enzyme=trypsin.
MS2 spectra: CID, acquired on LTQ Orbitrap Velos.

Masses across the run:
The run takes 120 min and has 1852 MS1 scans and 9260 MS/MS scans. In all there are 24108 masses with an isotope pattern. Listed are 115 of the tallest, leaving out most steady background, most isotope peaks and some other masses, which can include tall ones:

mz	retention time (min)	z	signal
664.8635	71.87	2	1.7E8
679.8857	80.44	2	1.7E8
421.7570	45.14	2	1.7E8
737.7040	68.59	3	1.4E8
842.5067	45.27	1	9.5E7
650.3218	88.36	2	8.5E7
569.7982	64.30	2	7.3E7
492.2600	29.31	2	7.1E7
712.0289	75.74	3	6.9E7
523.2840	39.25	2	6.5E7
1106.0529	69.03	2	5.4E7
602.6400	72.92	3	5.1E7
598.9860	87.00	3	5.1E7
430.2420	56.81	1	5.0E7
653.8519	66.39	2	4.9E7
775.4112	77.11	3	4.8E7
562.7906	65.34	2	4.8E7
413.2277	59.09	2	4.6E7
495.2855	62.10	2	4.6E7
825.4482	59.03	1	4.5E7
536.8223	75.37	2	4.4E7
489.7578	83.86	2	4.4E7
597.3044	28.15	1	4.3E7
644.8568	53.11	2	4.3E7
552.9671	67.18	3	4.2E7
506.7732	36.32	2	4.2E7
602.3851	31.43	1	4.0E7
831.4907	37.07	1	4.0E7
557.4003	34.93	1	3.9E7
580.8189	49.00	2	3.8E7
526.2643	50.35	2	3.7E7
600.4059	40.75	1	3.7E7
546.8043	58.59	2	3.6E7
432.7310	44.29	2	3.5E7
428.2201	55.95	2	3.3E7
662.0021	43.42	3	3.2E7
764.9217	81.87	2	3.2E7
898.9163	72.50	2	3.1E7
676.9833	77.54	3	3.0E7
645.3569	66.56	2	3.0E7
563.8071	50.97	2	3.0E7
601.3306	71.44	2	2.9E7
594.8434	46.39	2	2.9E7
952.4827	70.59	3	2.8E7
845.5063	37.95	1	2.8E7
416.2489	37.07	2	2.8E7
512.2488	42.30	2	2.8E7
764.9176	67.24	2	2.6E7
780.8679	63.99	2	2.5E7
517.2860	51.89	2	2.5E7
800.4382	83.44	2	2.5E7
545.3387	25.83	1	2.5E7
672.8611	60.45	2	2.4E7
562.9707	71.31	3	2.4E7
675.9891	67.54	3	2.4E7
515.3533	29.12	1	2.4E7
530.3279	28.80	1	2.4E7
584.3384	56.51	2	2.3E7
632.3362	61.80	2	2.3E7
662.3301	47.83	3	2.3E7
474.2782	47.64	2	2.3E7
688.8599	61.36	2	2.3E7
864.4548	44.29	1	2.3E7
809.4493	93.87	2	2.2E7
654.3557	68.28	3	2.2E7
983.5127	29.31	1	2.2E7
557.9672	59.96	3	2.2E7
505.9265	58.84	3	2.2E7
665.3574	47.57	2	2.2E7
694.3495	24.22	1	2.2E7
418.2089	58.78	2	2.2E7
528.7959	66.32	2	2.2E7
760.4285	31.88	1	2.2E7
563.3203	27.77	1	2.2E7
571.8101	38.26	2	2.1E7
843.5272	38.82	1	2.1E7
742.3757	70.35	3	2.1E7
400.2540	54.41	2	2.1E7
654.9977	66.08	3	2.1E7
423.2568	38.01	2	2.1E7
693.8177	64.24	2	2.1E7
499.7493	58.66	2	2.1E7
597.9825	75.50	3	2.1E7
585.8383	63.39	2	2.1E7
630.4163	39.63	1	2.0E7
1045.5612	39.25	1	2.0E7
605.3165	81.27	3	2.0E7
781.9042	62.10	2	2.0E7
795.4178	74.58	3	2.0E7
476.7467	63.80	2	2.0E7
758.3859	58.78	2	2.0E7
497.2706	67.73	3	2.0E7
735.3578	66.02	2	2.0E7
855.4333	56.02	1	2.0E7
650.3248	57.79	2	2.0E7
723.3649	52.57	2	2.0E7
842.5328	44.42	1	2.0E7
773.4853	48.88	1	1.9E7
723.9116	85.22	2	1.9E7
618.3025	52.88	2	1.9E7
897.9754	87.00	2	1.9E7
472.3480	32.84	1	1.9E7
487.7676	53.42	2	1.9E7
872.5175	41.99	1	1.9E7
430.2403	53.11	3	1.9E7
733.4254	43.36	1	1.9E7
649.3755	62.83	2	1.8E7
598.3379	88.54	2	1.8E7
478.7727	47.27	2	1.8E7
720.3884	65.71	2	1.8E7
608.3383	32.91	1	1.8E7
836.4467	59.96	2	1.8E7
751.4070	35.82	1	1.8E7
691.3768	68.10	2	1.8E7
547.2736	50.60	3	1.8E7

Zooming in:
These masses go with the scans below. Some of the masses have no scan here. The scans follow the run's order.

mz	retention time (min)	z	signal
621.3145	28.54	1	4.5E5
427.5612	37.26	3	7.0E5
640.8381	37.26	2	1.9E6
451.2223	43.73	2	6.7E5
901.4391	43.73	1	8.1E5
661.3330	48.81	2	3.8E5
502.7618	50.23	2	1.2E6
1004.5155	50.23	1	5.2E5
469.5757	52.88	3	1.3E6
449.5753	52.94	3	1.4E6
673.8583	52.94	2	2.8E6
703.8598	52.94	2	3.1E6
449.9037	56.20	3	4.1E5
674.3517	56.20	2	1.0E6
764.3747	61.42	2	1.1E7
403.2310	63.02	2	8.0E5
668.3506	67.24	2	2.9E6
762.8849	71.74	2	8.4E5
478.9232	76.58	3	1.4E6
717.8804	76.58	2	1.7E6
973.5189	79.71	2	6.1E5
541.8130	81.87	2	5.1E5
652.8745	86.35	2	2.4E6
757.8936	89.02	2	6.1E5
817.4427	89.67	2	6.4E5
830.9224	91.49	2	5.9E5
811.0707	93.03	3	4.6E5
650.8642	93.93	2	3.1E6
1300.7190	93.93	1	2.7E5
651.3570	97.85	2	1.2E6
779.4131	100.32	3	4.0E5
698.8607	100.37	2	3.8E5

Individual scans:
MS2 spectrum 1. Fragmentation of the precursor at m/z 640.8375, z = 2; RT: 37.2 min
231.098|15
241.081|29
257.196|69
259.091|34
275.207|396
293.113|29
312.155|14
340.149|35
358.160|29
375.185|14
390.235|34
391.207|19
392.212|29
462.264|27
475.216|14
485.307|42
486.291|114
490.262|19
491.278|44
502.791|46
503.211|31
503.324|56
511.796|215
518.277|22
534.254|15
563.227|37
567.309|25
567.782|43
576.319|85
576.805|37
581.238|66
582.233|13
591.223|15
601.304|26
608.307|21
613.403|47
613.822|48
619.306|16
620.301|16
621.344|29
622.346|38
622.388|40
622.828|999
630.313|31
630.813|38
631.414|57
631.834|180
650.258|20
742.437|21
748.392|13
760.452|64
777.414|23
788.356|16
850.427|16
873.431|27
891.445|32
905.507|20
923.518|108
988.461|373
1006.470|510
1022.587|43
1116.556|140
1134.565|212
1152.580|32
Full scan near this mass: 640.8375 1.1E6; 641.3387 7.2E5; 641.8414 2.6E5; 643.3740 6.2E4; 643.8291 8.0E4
Top hit: EEVYEKLDKK
Estimated probability: 99%
Peak annotations:
- 231.098: a2
- 241.081: b2-H2O
- 257.196: y2-H2O
- 259.091: b2
- 275.207: y2
- 293.113: int. YE
- 340.149: b3-H2O
- 358.160: b3
- 390.235: y3
- 462.264: y7(2+)
- 485.307: y4-H2O
- 486.291: y4-NH3
- 502.791: y8-H2O(2+)
- 503.211: b4-H2O
- 503.324: y4
- 511.796: y8(2+)
- 567.309: y9-H2O(2+)
- 567.782: b9(2+)
- 576.319: y9(2+)
- 613.403: y5-H2O
- 631.414: y5
- 631.834: precursor-H2O(2+)
- 650.258: b5
- 742.437: y6-H2O
- 760.452: y6
- 873.431: b7-H2O
- 891.445: b7
- 905.507: y7-H2O
- 923.518: y7
- 988.461: b8-H2O
- 1006.470: b8
- 1022.587: y8
- 1116.556: b9-H2O
- 1134.565: b9

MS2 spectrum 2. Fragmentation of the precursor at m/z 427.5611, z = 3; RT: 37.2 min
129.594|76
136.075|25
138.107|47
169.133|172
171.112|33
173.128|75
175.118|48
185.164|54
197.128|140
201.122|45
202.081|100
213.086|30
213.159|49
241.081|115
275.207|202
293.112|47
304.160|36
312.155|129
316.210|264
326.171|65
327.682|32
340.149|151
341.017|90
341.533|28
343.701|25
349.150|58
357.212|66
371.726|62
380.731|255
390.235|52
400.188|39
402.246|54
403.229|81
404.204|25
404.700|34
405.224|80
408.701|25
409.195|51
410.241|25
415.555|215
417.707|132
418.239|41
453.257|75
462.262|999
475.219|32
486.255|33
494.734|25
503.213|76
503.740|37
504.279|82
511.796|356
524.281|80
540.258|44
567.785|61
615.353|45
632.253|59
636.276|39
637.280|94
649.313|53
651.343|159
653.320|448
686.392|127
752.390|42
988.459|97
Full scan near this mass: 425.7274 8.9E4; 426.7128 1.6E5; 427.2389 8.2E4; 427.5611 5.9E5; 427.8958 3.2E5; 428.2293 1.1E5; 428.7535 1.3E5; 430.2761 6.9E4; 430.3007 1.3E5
Same neutral mass as scan 1, at another charge and at about the same time. Recurring here: scan 1's b9(2+), y2, y3, y7(2+) and y8(2+).
Top hit: EEVYEKLDKK
Estimated probability: 99%
Peak annotations:
- 129.594: y2-NH3(2+)
- 136.075: imm. Y
- 138.107: y2(2+)
- 241.081: b2-H2O
- 275.207: y2
- 293.112: int. YE
- 316.210: y5(2+)
- 340.149: b3-H2O
- 341.533: y8(3+)
- 357.212: int. KLD
- 371.726: y6-H2O(2+)
- 380.731: y6(2+)
- 390.235: y3
- 453.257: y7-H2O(2+)
- 462.262: y7(2+)
- 486.255: int. EKLD
- 494.734: b8-H2O(2+)
- 503.213: b4-H2O
- 503.740: b8(2+)
- 511.796: y8(2+)
- 567.785: b9(2+)
- 632.253: b5-H2O
- 988.459: b8-H2O

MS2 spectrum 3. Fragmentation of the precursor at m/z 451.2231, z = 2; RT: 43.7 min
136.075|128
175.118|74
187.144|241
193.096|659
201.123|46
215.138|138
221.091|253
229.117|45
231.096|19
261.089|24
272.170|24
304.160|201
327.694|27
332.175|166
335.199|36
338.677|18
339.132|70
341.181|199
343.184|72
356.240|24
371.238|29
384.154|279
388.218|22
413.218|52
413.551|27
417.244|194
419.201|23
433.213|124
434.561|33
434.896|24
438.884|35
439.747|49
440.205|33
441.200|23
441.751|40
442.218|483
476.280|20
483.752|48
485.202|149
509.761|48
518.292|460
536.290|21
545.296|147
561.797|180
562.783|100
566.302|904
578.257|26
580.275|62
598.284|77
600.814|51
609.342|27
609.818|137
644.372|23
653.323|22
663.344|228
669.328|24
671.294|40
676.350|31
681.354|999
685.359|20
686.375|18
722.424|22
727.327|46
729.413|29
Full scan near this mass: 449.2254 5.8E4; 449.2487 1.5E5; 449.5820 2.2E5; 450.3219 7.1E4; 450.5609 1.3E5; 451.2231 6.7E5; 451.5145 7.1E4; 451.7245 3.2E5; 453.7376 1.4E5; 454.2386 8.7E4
Top hit: GYYTIER
Estimated probability: 98%
Peak annotations:
- 136.075: imm. Y
- 175.118: y1
- 187.144: int. TI-CO
- 193.096: a2
- 215.138: int. TI
- 221.091: b2
- 304.160: y2
- 332.175: y5-H2O(2+)
- 341.181: y5(2+)
- 384.154: b3
- 417.244: y3
- 442.218: precursor-H2O(2+)
- 485.202: b4
- 518.292: y4
- 580.275: b5-H2O
- 598.284: b5
- 663.344: y5-H2O
- 681.354: y5
- 727.327: b6

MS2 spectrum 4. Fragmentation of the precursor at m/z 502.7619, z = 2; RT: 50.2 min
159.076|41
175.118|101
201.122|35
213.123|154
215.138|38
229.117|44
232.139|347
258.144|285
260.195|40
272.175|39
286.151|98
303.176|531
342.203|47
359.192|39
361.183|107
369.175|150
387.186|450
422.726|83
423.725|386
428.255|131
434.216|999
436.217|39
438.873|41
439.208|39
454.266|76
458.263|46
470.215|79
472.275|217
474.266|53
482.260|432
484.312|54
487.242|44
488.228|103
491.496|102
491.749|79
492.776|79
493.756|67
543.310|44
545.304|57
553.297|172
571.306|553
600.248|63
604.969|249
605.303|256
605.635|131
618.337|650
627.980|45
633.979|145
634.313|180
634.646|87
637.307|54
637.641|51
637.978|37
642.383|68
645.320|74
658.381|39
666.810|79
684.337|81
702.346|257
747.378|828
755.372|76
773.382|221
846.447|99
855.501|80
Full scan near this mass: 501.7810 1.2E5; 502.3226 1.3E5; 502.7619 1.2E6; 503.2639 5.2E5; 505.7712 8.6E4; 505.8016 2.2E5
Top hit: TGVELAMAGR
Estimated probability: 99%
Peak annotations:
- 159.076: b2
- 175.118: y1
- 201.122: int. VE-CO
- 229.117: int. VE
- 232.139: y2
- 258.144: b3
- 286.151: y3-NH3
- 303.176: y3
- 342.203: int. VEL
- 359.192: a4
- 369.175: b4-H2O
- 387.186: b4
- 423.725: y8(2+)
- 434.216: y4
- 482.260: b5-H2O
- 488.228: y5-NH3
- 493.756: precursor-H2O(2+)
- 543.310: a6
- 553.297: b6-H2O
- 571.306: b6
- 618.337: y6
- 684.337: b7-H2O
- 702.346: b7
- 747.378: y7
- 755.372: b8-H2O
- 773.382: b8
- 846.447: y8

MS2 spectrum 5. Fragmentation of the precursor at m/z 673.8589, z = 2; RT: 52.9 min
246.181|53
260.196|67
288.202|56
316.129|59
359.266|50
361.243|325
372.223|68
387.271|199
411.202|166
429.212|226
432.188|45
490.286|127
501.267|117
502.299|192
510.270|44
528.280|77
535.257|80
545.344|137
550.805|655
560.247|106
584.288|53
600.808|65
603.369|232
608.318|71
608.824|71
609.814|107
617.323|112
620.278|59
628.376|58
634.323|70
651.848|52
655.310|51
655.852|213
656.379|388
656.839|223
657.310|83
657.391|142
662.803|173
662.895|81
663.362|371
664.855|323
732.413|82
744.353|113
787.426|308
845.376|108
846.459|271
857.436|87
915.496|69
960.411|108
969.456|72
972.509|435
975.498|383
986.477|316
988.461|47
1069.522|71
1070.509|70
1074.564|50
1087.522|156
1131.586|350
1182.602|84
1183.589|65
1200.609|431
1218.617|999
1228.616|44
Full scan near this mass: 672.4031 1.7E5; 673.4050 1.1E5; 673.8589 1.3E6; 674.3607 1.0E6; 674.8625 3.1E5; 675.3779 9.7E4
Top hit: KSGVENELETLK
Estimated probability: 99%
Peak annotations:
- 260.196: y2
- 361.243: y3
- 372.223: b4
- 490.286: y4
- 501.267: b5
- 535.257: b10-H2O(2+)
- 600.808: b11(2+)
- 603.369: y5
- 609.814: y11(2+)
- 664.855: precursor-H2O(2+)
- 732.413: y6
- 744.353: b7
- 846.459: y7
- 857.436: b8
- 969.456: b9-NH3
- 975.498: y8
- 986.477: b9
- 1069.522: b10-H2O
- 1074.564: y9
- 1087.522: b10
- 1131.586: y10
- 1182.602: b11-H2O
- 1183.589: b11-NH3
- 1200.609: b11
- 1218.617: y11

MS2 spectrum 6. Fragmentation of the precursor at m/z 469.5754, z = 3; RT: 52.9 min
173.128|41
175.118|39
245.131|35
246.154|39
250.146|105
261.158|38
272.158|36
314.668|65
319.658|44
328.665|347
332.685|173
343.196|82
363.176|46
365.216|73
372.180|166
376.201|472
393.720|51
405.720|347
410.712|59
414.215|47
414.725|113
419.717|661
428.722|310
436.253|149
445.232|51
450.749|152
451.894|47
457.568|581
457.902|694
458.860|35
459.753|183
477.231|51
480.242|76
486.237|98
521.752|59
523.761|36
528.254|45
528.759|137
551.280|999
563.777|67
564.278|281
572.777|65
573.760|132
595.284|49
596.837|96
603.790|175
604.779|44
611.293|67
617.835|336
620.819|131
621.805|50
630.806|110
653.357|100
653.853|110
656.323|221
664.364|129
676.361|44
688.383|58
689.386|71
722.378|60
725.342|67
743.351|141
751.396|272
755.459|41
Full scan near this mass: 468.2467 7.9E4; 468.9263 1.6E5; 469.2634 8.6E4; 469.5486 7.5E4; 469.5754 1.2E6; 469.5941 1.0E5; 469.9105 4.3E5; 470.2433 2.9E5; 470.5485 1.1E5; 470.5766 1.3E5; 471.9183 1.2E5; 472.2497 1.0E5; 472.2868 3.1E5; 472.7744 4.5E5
Top hit: KVDSPESIDAFAK
Estimated probability: 99%
Peak annotations:
- 319.658: b6-H2O(2+)
- 328.665: b6(2+)
- 332.685: y6(2+)
- 343.196: b3
- 363.176: b7-H2O(2+)
- 365.216: y3
- 372.180: b7(2+)
- 376.201: y7(2+)
- 419.717: b8-H2O(2+)
- 428.722: b8(2+)
- 436.253: y4
- 477.231: b9-H2O(2+)
- 480.242: y9-H2O(2+)
- 486.237: b9(2+)
- 521.752: b10(2+)
- 523.761: y10-H2O(2+)
- 551.280: y5
- 595.284: b11(2+)
- 621.805: b12-H2O(2+)
- 630.806: b12(2+)
- 656.323: b6
- 664.364: y6
- 725.342: b7-H2O
- 743.351: b7
- 751.396: y7

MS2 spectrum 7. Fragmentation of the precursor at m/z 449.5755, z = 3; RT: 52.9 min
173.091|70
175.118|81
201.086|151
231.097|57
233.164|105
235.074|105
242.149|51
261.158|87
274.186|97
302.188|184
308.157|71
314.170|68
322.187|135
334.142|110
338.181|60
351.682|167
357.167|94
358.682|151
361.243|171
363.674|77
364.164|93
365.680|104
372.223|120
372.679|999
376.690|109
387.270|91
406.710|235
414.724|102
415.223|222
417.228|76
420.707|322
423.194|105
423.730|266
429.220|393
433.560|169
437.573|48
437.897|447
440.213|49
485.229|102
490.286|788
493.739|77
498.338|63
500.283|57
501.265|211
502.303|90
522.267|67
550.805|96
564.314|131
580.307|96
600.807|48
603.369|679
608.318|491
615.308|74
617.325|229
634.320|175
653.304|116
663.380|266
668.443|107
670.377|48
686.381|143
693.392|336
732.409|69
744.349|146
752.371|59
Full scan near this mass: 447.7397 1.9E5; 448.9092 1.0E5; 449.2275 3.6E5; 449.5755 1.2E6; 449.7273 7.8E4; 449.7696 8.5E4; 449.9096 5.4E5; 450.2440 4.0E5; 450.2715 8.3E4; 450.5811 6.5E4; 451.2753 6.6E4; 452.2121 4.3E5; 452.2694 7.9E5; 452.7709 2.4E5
Same neutral mass as scan 5, at another charge and at about the same time. Shared peaks include that scan's b4, b5, b7, b11(2+), y3, y4, y5 and y6.
Top hit: KSGVENELETLK
Estimated probability: 99%
Peak annotations:
- 231.097: int. ET
- 302.188: y5(2+)
- 308.157: b6(2+)
- 361.243: y3
- 363.674: b7-H2O(2+)
- 364.164: b7-NH3(2+)
- 372.223: b4
- 372.679: b7(2+)
- 414.724: y7-H2O(2+)
- 420.707: b8-NH3(2+)
- 423.730: y7(2+)
- 429.220: b8(2+)
- 485.229: b9-NH3(2+)
- 490.286: y4
- 493.739: b9(2+)
- 501.265: b5
- 600.807: b11(2+)
- 603.369: y5
- 615.308: b6
- 732.409: y6
- 744.349: b7

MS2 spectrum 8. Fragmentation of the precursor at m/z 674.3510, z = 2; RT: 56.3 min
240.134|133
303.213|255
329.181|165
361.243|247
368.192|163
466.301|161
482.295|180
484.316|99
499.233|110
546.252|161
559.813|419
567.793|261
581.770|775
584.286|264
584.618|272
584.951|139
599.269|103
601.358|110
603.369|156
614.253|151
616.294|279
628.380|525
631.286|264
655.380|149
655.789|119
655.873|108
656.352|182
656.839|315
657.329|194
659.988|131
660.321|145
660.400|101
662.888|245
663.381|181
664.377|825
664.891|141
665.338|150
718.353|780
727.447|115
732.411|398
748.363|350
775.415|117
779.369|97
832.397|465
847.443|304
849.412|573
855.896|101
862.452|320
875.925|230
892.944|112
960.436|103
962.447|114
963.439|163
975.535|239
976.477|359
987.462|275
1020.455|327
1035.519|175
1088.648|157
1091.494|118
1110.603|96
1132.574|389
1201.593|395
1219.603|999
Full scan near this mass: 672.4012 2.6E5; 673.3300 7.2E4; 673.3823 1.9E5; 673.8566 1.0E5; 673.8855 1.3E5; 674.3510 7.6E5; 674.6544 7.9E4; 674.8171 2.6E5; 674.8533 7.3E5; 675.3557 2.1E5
Relative to scan 7, the neutral mass is about 0.98 Da heavier. Shared peaks include scan 7's y3, y5 and y6. Moved by the same mass: that scan's b6 to 616.294.
Top hit: KSGVEN[Deamidated]ELETLK
Estimated probability: 99%
Peak annotations:
- 361.243: y3
- 599.269: b6-NH3
- 603.369: y5
- 616.294: b6
- 665.338: precursor-H2O(2+)
- 732.411: y6
- 847.443: y7
- 976.477: y8
- 987.462: b9
- 1132.574: y10
- 1201.593: b11
- 1219.603: y11

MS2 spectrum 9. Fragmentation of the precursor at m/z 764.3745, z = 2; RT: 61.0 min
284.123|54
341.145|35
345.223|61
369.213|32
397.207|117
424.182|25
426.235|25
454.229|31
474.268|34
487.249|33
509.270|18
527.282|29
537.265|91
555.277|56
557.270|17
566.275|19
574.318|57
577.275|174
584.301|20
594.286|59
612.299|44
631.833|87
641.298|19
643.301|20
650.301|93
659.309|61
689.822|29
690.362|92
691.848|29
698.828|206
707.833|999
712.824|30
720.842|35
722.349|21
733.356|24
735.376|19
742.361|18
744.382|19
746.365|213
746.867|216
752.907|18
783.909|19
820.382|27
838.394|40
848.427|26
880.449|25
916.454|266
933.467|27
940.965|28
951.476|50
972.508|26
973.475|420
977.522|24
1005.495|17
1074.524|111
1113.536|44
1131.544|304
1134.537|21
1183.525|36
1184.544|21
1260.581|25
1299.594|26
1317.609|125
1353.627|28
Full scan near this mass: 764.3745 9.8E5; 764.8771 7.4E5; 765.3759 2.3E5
Top hit: LPGEGTGPEICEAVR
Estimated probability: 99%
Peak annotations:
- 284.123: int. PGE
- 341.145: int. PGEG
- 345.223: y3
- 369.213: a4
- 397.207: b4
- 426.235: a5
- 454.229: b5
- 474.268: y4
- 527.282: a6
- 537.265: b6-H2O
- 555.277: b6
- 557.270: y11-H2O(2+)
- 566.275: y11(2+)
- 577.275: y5
- 584.301: a7
- 594.286: b7-H2O
- 612.299: b7
- 650.301: y13-H2O(2+)
- 659.309: y13(2+)
- 690.362: y6
- 698.828: y14-H2O(2+)
- 707.833: y14(2+)
- 820.382: b9-H2O
- 838.394: b9
- 916.454: y8
- 933.467: b10-H2O
- 951.476: b10
- 973.475: y9
- 1074.524: y10
- 1113.536: y11-H2O
- 1131.544: y11
- 1183.525: b12
- 1260.581: y12
- 1299.594: y13-H2O
- 1317.609: y13
- 1353.627: b14

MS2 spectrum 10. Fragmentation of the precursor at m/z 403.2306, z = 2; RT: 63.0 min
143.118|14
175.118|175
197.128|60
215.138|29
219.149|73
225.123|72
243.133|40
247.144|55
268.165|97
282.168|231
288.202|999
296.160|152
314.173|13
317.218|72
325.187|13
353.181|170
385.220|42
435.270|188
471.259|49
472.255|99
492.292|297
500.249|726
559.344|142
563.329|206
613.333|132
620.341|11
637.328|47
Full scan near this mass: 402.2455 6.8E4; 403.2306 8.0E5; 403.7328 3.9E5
Top hit: ELAGFLR
Estimated probability: 98%
Peak annotations:
- 175.118: y1
- 215.138: a2
- 225.123: b2-H2O
- 243.133: b2
- 282.168: y5(2+)
- 288.202: y2
- 296.160: b3-H2O
- 314.173: b3
- 353.181: b4-H2O
- 435.270: y3
- 492.292: y4
- 500.249: b5-H2O
- 563.329: y5
- 613.333: b6-H2O

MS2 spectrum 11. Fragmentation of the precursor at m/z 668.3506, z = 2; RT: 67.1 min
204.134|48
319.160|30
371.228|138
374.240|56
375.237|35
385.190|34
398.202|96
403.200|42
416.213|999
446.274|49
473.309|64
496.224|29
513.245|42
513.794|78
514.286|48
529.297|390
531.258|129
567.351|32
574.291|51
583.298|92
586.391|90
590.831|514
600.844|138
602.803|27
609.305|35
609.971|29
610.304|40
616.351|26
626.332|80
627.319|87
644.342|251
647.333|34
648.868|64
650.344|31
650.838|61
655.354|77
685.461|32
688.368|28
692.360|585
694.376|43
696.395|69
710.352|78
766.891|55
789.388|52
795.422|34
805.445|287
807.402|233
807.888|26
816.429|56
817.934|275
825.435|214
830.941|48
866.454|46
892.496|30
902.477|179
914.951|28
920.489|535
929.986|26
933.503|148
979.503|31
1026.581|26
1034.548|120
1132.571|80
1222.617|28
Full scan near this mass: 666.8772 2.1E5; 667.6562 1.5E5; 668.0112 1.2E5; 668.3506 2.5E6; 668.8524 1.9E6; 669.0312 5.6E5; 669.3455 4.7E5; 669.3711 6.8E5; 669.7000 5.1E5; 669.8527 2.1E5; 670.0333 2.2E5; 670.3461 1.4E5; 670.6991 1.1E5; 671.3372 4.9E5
Top hit: IGMTQIYLPN[Deamidated]GK
Estimated probability: 99%
Peak annotations:
- 204.134: y2
- 319.160: y3
- 385.190: b4-H2O
- 398.202: y4-H2O
- 403.200: b4
- 416.213: y4
- 513.245: b5-H2O
- 529.297: y5
- 531.258: b5
- 574.291: y10-H2O(2+)
- 583.298: y10(2+)
- 602.803: y11-H2O(2+)
- 616.351: a6
- 626.332: b6-H2O
- 627.319: b6-NH3
- 644.342: b6
- 692.360: y6
- 789.388: b7-H2O
- 805.445: y7
- 807.402: b7
- 892.496: a8
- 902.477: b8-H2O
- 920.489: b8
- 933.503: y8
- 1034.548: y9
- 1132.571: b10
- 1222.617: y11

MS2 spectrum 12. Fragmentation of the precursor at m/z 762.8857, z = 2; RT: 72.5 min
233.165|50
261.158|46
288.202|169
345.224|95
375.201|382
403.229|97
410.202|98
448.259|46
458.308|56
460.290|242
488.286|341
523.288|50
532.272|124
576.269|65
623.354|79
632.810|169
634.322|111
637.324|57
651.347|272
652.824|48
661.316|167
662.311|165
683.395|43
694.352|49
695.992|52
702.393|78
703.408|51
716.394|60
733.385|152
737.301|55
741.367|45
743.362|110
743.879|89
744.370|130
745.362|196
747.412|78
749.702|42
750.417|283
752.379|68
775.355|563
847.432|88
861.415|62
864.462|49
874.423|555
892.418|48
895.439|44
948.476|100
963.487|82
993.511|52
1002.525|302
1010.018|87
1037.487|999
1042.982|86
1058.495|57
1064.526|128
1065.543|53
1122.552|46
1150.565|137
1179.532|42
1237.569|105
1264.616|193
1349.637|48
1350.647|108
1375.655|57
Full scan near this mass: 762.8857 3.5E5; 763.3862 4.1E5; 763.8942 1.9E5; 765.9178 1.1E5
Top hit: FINIYVNEEDIR
Estimated probability: 99%
Peak annotations:
- 233.165: a2
- 261.158: b2
- 288.202: y2
- 375.201: b3
- 403.229: y3
- 460.290: a4
- 488.286: b4
- 532.272: y4
- 623.354: a5
- 632.810: y10(2+)
- 634.322: b5-NH3
- 651.347: b5
- 661.316: y5
- 733.385: b6-NH3
- 750.417: b6
- 775.355: y6
- 847.432: b7-NH3
- 864.462: b7
- 874.423: y7
- 1037.487: y8
- 1122.552: b9
- 1150.565: y9
- 1237.569: b10
- 1264.616: y10
- 1350.647: b11

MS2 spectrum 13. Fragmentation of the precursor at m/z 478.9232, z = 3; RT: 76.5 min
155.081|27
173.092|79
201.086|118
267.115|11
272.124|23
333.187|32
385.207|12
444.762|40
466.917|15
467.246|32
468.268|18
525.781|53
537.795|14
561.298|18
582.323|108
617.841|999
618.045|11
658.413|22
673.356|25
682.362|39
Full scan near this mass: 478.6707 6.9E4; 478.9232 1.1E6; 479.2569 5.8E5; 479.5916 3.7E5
Top hit: AQ[Deamidated]AIDVFKDLASR
Estimated probability: 99%
Peak annotations:
- 173.092: a2
- 201.086: b2
- 272.124: b3
- 333.187: y3
- 385.207: b4
- 468.268: y8(2+)
- 525.781: y9(2+)
- 561.298: y5
- 582.323: y10(2+)
- 617.841: y11(2+)
- 673.356: y12-H2O(2+)
- 682.362: y12(2+)

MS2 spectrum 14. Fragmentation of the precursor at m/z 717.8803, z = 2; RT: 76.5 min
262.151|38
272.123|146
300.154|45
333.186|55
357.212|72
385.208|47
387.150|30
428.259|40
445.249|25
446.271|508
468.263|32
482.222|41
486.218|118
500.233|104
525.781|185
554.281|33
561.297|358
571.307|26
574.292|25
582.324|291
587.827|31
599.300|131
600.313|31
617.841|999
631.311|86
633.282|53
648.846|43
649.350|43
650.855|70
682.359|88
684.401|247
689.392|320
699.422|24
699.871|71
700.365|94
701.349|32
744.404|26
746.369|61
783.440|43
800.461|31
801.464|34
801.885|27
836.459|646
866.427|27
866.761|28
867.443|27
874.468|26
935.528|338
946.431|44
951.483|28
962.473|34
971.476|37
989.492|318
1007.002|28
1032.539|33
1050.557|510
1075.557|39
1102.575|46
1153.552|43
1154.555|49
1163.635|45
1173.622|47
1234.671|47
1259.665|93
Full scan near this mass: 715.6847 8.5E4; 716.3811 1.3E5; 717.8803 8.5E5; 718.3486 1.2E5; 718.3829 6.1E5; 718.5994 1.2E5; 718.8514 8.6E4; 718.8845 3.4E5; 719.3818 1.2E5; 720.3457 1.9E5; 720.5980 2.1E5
Same neutral mass as scan 13, in a different charge state and at about the same time. Shared peaks include scan 13's b4, y3, y5, y8(2+), y9(2+), y10(2+), y11(2+) and y12(2+).
Top hit: AQ[Deamidated]AIDVFKDLASR
Estimated probability: 99%
Peak annotations:
- 262.151: y2
- 272.123: b3
- 300.154: int. AID
- 333.186: y3
- 357.212: a4
- 385.208: b4
- 428.259: y4-H2O
- 446.271: y4
- 468.263: y8(2+)
- 482.222: b5-H2O
- 500.233: b5
- 525.781: y9(2+)
- 561.297: y5
- 571.307: a6
- 582.324: y10(2+)
- 599.300: b6
- 617.841: y11(2+)
- 682.359: y12(2+)
- 689.392: y6
- 746.369: b7
- 836.459: y7
- 874.468: b8
- 935.528: y8
- 971.476: b9-H2O
- 989.492: b9
- 1032.539: y9-H2O
- 1050.557: y9
- 1102.575: b10
- 1163.635: y10
- 1173.622: b11
- 1234.671: y11

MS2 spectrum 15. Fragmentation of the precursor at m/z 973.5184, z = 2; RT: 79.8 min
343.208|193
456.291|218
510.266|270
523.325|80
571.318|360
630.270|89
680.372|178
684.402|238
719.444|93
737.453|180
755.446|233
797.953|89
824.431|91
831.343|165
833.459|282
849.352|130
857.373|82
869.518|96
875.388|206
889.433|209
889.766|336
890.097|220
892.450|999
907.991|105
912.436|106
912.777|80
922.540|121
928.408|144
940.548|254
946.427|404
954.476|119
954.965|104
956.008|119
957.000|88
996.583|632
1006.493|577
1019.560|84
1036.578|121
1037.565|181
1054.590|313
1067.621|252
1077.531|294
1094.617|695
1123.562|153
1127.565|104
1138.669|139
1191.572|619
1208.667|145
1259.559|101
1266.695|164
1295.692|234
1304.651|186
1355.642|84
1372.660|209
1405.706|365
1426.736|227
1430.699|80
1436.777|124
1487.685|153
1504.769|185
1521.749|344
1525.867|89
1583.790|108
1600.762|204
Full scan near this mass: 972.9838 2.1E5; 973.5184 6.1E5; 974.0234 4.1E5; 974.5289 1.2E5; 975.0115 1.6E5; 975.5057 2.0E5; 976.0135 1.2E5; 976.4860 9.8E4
Top hit: LGATVVTLNANPDGLFTSR
Estimated probability: 99%
Peak annotations:
- 510.266: y4
- 523.325: b6-H2O
- 680.372: y6
- 737.453: b8-H2O
- 892.450: y8
- 922.540: b10-H2O
- 940.548: b10
- 1006.493: y9
- 1036.578: b11-H2O
- 1037.565: b11-NH3
- 1054.590: b11
- 1077.531: y10
- 1191.572: y11
- 1304.651: y12
- 1405.706: y13
- 1436.777: b15
- 1504.769: y14

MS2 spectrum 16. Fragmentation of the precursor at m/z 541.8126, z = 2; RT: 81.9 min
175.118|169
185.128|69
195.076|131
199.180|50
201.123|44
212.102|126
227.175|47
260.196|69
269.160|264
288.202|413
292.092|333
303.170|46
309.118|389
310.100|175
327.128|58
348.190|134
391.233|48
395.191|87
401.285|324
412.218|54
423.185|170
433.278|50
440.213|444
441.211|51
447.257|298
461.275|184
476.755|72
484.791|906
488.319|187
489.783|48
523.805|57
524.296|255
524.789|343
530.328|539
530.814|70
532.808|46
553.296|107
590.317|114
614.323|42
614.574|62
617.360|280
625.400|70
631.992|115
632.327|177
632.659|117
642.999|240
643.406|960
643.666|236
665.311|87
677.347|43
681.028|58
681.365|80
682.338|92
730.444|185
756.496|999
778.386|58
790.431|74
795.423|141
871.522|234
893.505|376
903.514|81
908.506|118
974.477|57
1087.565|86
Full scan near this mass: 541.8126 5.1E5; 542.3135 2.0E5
Top hit: NPDILELIR
Estimated probability: 99%
Peak annotations:
- 175.118: y1
- 195.076: b2-NH3
- 199.180: int. IL-CO
- 212.102: b2
- 227.175: int. IL
- 288.202: y2
- 309.118: b3-H2O
- 310.100: b3-NH3
- 327.128: b3
- 401.285: y3
- 412.218: a4
- 423.185: b4-NH3
- 440.213: b4
- 484.791: y8(2+)
- 530.328: y4
- 532.808: precursor-H2O(2+)
- 553.296: b5
- 625.400: y5-H2O
- 643.406: y5
- 665.311: b6-NH3
- 682.338: b6
- 756.496: y6
- 795.423: b7
- 871.522: y7
- 908.506: b8

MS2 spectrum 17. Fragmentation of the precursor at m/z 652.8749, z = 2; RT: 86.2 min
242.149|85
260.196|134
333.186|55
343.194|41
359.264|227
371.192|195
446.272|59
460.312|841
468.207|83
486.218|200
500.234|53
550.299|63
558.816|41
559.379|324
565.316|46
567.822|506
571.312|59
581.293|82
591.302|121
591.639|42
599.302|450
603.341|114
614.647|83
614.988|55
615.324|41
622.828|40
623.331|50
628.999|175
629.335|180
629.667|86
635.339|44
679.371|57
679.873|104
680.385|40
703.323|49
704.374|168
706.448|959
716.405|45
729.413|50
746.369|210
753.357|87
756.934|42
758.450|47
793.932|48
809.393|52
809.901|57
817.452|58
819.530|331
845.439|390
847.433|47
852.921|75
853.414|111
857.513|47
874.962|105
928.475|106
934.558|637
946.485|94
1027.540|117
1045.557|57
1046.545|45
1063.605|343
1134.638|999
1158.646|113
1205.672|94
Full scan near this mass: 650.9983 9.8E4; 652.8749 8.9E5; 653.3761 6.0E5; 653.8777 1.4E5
Top hit: VAAEDIFVTVLK
Estimated probability: 99%
Peak annotations:
- 242.149: b3
- 260.196: y2
- 343.194: a4
- 359.264: y3
- 371.192: b4
- 460.312: y4
- 468.207: b5-H2O
- 486.218: b5
- 558.816: y10-H2O(2+)
- 559.379: y5
- 567.822: y10(2+)
- 581.293: b6-H2O
- 599.302: b6
- 603.341: y11(2+)
- 706.448: y6
- 746.369: b7
- 819.530: y7
- 845.439: b8
- 928.475: b9-H2O
- 934.558: y8
- 946.485: b9
- 1027.540: b10-H2O
- 1045.557: b10
- 1063.605: y9
- 1134.638: y10
- 1158.646: b11
- 1205.672: y11

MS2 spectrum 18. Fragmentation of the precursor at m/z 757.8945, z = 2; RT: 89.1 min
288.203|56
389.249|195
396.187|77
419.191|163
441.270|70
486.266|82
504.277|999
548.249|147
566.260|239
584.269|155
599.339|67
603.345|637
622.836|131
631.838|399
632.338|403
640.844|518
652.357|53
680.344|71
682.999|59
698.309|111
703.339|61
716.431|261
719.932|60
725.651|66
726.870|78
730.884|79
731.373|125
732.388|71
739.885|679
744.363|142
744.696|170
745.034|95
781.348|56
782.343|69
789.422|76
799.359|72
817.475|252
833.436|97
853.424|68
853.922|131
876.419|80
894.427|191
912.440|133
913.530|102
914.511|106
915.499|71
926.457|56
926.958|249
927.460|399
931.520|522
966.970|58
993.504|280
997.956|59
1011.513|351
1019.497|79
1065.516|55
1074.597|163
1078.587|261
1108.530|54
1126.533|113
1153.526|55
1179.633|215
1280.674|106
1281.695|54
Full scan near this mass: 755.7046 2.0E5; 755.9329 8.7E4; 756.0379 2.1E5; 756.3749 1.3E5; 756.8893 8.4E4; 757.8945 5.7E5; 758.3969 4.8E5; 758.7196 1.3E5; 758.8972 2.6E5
Top hit: SFTTFNTLVDTLR
Estimated probability: 99%
Peak annotations:
- 288.203: y2
- 389.249: y3
- 419.191: b4-H2O
- 486.266: y4-H2O
- 504.277: y4
- 566.260: b5-H2O
- 584.269: b5
- 603.345: y5
- 631.838: y11-H2O(2+)
- 632.338: y11-H2O(2+) 13C
- 640.844: y11(2+)
- 698.309: b6
- 716.431: y6
- 781.348: b7-H2O
- 799.359: b7
- 817.475: y7
- 894.427: b8-H2O
- 912.440: b8
- 931.520: y8
- 993.504: b9-H2O
- 1011.513: b9
- 1078.587: y9
- 1108.530: b10-H2O
- 1126.533: b10
- 1179.633: y10
- 1280.674: y11

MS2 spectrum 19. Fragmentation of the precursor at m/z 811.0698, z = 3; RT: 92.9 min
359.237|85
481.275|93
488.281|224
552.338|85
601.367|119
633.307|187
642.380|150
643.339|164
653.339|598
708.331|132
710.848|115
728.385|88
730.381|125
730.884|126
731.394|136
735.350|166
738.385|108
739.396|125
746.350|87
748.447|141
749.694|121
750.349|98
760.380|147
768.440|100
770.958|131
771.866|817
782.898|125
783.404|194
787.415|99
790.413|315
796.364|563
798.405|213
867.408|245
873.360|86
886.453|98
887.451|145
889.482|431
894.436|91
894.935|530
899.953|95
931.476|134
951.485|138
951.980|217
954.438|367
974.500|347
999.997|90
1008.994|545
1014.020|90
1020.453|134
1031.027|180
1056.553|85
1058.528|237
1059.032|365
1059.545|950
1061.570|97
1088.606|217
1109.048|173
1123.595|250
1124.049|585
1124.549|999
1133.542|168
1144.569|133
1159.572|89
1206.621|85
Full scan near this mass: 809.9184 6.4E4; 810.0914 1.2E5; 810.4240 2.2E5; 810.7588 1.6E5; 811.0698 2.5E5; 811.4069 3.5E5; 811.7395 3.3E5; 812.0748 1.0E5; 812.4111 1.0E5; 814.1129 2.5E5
Top hit: IAMVDLFVPKESFSAYDLEEK
Estimated probability: 99%
Peak annotations:
- 633.307: y5
- 643.339: b6
- 730.381: b13-H2O(2+)
- 730.884: b13-NH3(2+)
- 739.396: b13(2+)
- 749.694: y19(3+)
- 771.866: y13(2+)
- 782.898: b14(2+)
- 783.404: b14(2+) 13C
- 790.413: b7
- 796.364: y6
- 867.408: y7
- 889.482: b8
- 894.935: y15(2+)
- 899.953: b16(2+)
- 951.485: y16(2+)
- 951.980: y16(2+) 13C
- 954.438: y8
- 999.997: y17-H2O(2+)
- 1008.994: y17(2+)
- 1014.020: b18(2+)
- 1058.528: y18(2+)
- 1059.032: y18(2+) 13C
- 1124.049: y19(2+)
- 1124.549: y19(2+) 13C
- 1159.572: y20(2+)

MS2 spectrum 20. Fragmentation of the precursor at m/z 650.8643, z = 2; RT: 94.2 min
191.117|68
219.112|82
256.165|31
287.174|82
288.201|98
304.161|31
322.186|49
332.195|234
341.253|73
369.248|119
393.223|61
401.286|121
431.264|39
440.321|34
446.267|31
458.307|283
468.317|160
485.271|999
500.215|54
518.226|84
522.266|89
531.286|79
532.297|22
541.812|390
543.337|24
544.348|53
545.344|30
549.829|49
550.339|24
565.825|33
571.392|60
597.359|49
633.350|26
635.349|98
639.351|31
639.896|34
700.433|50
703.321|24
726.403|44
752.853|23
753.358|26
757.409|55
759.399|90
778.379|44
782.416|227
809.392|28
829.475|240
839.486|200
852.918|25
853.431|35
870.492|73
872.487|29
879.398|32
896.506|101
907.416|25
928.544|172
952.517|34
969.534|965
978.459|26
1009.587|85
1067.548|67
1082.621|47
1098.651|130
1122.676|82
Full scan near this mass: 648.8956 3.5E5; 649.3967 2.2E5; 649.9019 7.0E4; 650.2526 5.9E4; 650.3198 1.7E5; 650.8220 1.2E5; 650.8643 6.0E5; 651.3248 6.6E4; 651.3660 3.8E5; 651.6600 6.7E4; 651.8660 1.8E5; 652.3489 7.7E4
Top hit: AFLPILDNLER
Estimated probability: 99%
Peak annotations:
- 191.117: a2
- 219.112: b2
- 304.161: y2
- 332.195: b3
- 485.271: y8(2+)
- 531.286: y4
- 541.812: y9(2+)
- 759.399: y6
- 872.487: y7
- 952.517: y8-NH3
- 969.534: y8
- 1082.621: y9

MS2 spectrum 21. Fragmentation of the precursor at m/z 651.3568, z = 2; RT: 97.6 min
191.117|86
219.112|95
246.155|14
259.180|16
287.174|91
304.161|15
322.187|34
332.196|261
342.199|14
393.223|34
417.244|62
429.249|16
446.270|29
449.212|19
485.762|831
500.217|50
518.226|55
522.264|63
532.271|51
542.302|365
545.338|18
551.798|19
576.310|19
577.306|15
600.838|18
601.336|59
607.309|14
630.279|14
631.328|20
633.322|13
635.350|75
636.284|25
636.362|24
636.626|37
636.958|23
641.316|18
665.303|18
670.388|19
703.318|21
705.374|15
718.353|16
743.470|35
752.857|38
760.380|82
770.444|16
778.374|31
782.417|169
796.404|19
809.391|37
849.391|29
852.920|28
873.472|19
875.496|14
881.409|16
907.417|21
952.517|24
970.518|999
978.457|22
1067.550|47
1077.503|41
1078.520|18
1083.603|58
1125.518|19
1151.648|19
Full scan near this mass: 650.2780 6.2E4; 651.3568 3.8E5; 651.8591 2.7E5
Relative to scan 20, the neutral mass is about 0.99 Da heavier. Shared peaks include that scan's b2, b3 and y2. Shifted by that mass, divided by the ion's charge: scan 20's y4 to 532.271, y6 to 760.380, y7 to 873.472, y8 to 970.518, y8(2+) to 485.762.
Top hit: AFLPILDN[Deamidated]LER
Estimated probability: 99%
Peak annotations:
- 191.117: a2
- 219.112: b2
- 304.161: y2
- 332.196: b3
- 342.199: int. ILD
- 417.244: y3
- 429.249: b4
- 485.762: y8(2+)
- 532.271: y4
- 542.302: y9(2+)
- 760.380: y6
- 770.444: b7
- 873.472: y7
- 952.517: y8-H2O
- 970.518: y8
- 1083.603: y9

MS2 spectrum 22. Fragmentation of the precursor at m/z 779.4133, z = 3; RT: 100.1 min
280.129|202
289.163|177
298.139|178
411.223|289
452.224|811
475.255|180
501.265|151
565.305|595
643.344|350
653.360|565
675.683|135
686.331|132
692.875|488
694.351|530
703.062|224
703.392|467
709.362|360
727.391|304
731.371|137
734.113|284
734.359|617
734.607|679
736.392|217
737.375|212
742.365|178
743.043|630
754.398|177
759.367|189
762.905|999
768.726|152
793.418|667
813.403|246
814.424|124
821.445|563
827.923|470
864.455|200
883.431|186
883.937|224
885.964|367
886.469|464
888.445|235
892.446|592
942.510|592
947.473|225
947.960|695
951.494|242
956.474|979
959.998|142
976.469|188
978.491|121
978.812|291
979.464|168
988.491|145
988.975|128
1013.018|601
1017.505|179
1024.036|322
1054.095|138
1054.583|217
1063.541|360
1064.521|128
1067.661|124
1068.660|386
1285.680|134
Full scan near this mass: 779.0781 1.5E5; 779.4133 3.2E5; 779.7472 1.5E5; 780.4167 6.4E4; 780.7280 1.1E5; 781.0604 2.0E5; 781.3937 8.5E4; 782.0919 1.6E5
Top hit: LGEGSGAAVAYPLVVSAVELYNR via the M+1 peak
Estimated probability: 99%
Peak annotations:
- 289.163: y2
- 452.224: y3
- 565.305: y4
- 694.351: y5
- 742.365: b9
- 793.418: y6
- 813.403: b10
- 864.455: y7
- 951.494: y8
- 976.469: b11
- 1285.680: b14

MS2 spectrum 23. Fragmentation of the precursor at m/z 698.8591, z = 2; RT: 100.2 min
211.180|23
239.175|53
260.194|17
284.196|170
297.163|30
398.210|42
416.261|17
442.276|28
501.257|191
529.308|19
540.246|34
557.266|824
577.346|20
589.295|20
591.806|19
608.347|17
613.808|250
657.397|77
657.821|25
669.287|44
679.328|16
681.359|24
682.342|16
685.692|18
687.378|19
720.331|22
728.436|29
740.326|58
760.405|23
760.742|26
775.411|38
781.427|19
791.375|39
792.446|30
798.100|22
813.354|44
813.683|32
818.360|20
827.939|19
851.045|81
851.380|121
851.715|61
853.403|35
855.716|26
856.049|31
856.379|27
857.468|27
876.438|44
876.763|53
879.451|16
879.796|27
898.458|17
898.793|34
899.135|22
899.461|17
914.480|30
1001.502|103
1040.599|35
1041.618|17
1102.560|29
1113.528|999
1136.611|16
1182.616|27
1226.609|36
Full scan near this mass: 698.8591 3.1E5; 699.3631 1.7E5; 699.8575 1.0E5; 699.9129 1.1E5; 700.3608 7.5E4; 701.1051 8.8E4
Top hit: GIIPYIAEFMDK
Estimated probability: 99%
Peak annotations:
- 284.196: b3
- 540.246: y4
- 557.266: y9(2+)
- 613.808: y10(2+)
- 657.397: b6
- 669.287: y5
- 728.436: b7
- 740.326: y6
- 853.403: y7
- 857.468: b8
- 1113.528: y9
- 1226.609: y10

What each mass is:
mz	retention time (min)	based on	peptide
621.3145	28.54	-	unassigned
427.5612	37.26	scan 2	EEVYEKLDKK
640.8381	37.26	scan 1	EEVYEKLDKK
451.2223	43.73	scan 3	GYYTIER
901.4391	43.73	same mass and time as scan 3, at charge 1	GYYTIER
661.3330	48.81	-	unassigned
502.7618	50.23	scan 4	TGVELAMAGR
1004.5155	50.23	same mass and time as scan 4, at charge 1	TGVELAMAGR
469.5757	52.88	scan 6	KVDSPESIDAFAK
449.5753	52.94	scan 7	KSGVENELETLK
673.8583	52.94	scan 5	KSGVENELETLK
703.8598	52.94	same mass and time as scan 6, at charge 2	KVDSPESIDAFAK
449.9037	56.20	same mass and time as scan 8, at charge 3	KSGVEN[Deamidated]ELETLK
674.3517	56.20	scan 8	KSGVEN[Deamidated]ELETLK
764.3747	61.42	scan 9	LPGEGTGPEICEAVR
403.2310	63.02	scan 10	ELAGFLR
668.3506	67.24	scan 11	IGMTQIYLPN[Deamidated]GK
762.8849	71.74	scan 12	FINIYVNEEDIR
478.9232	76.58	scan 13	AQ[Deamidated]AIDVFKDLASR
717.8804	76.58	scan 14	AQ[Deamidated]AIDVFKDLASR
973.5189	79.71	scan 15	LGATVVTLNANPDGLFTSR
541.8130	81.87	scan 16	NPDILELIR
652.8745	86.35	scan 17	VAAEDIFVTVLK
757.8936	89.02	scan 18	SFTTFNTLVDTLR
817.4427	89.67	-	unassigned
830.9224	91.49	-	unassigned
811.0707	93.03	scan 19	IAMVDLFVPKESFSAYDLEEK
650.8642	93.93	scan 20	AFLPILDNLER
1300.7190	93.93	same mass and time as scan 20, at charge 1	AFLPILDNLER
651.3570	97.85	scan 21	AFLPILDN[Deamidated]LER
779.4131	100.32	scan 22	LGEGSGAAVAYPLVVSAVELYNR via the M+1 peak
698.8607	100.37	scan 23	GIIPYIAEFMDK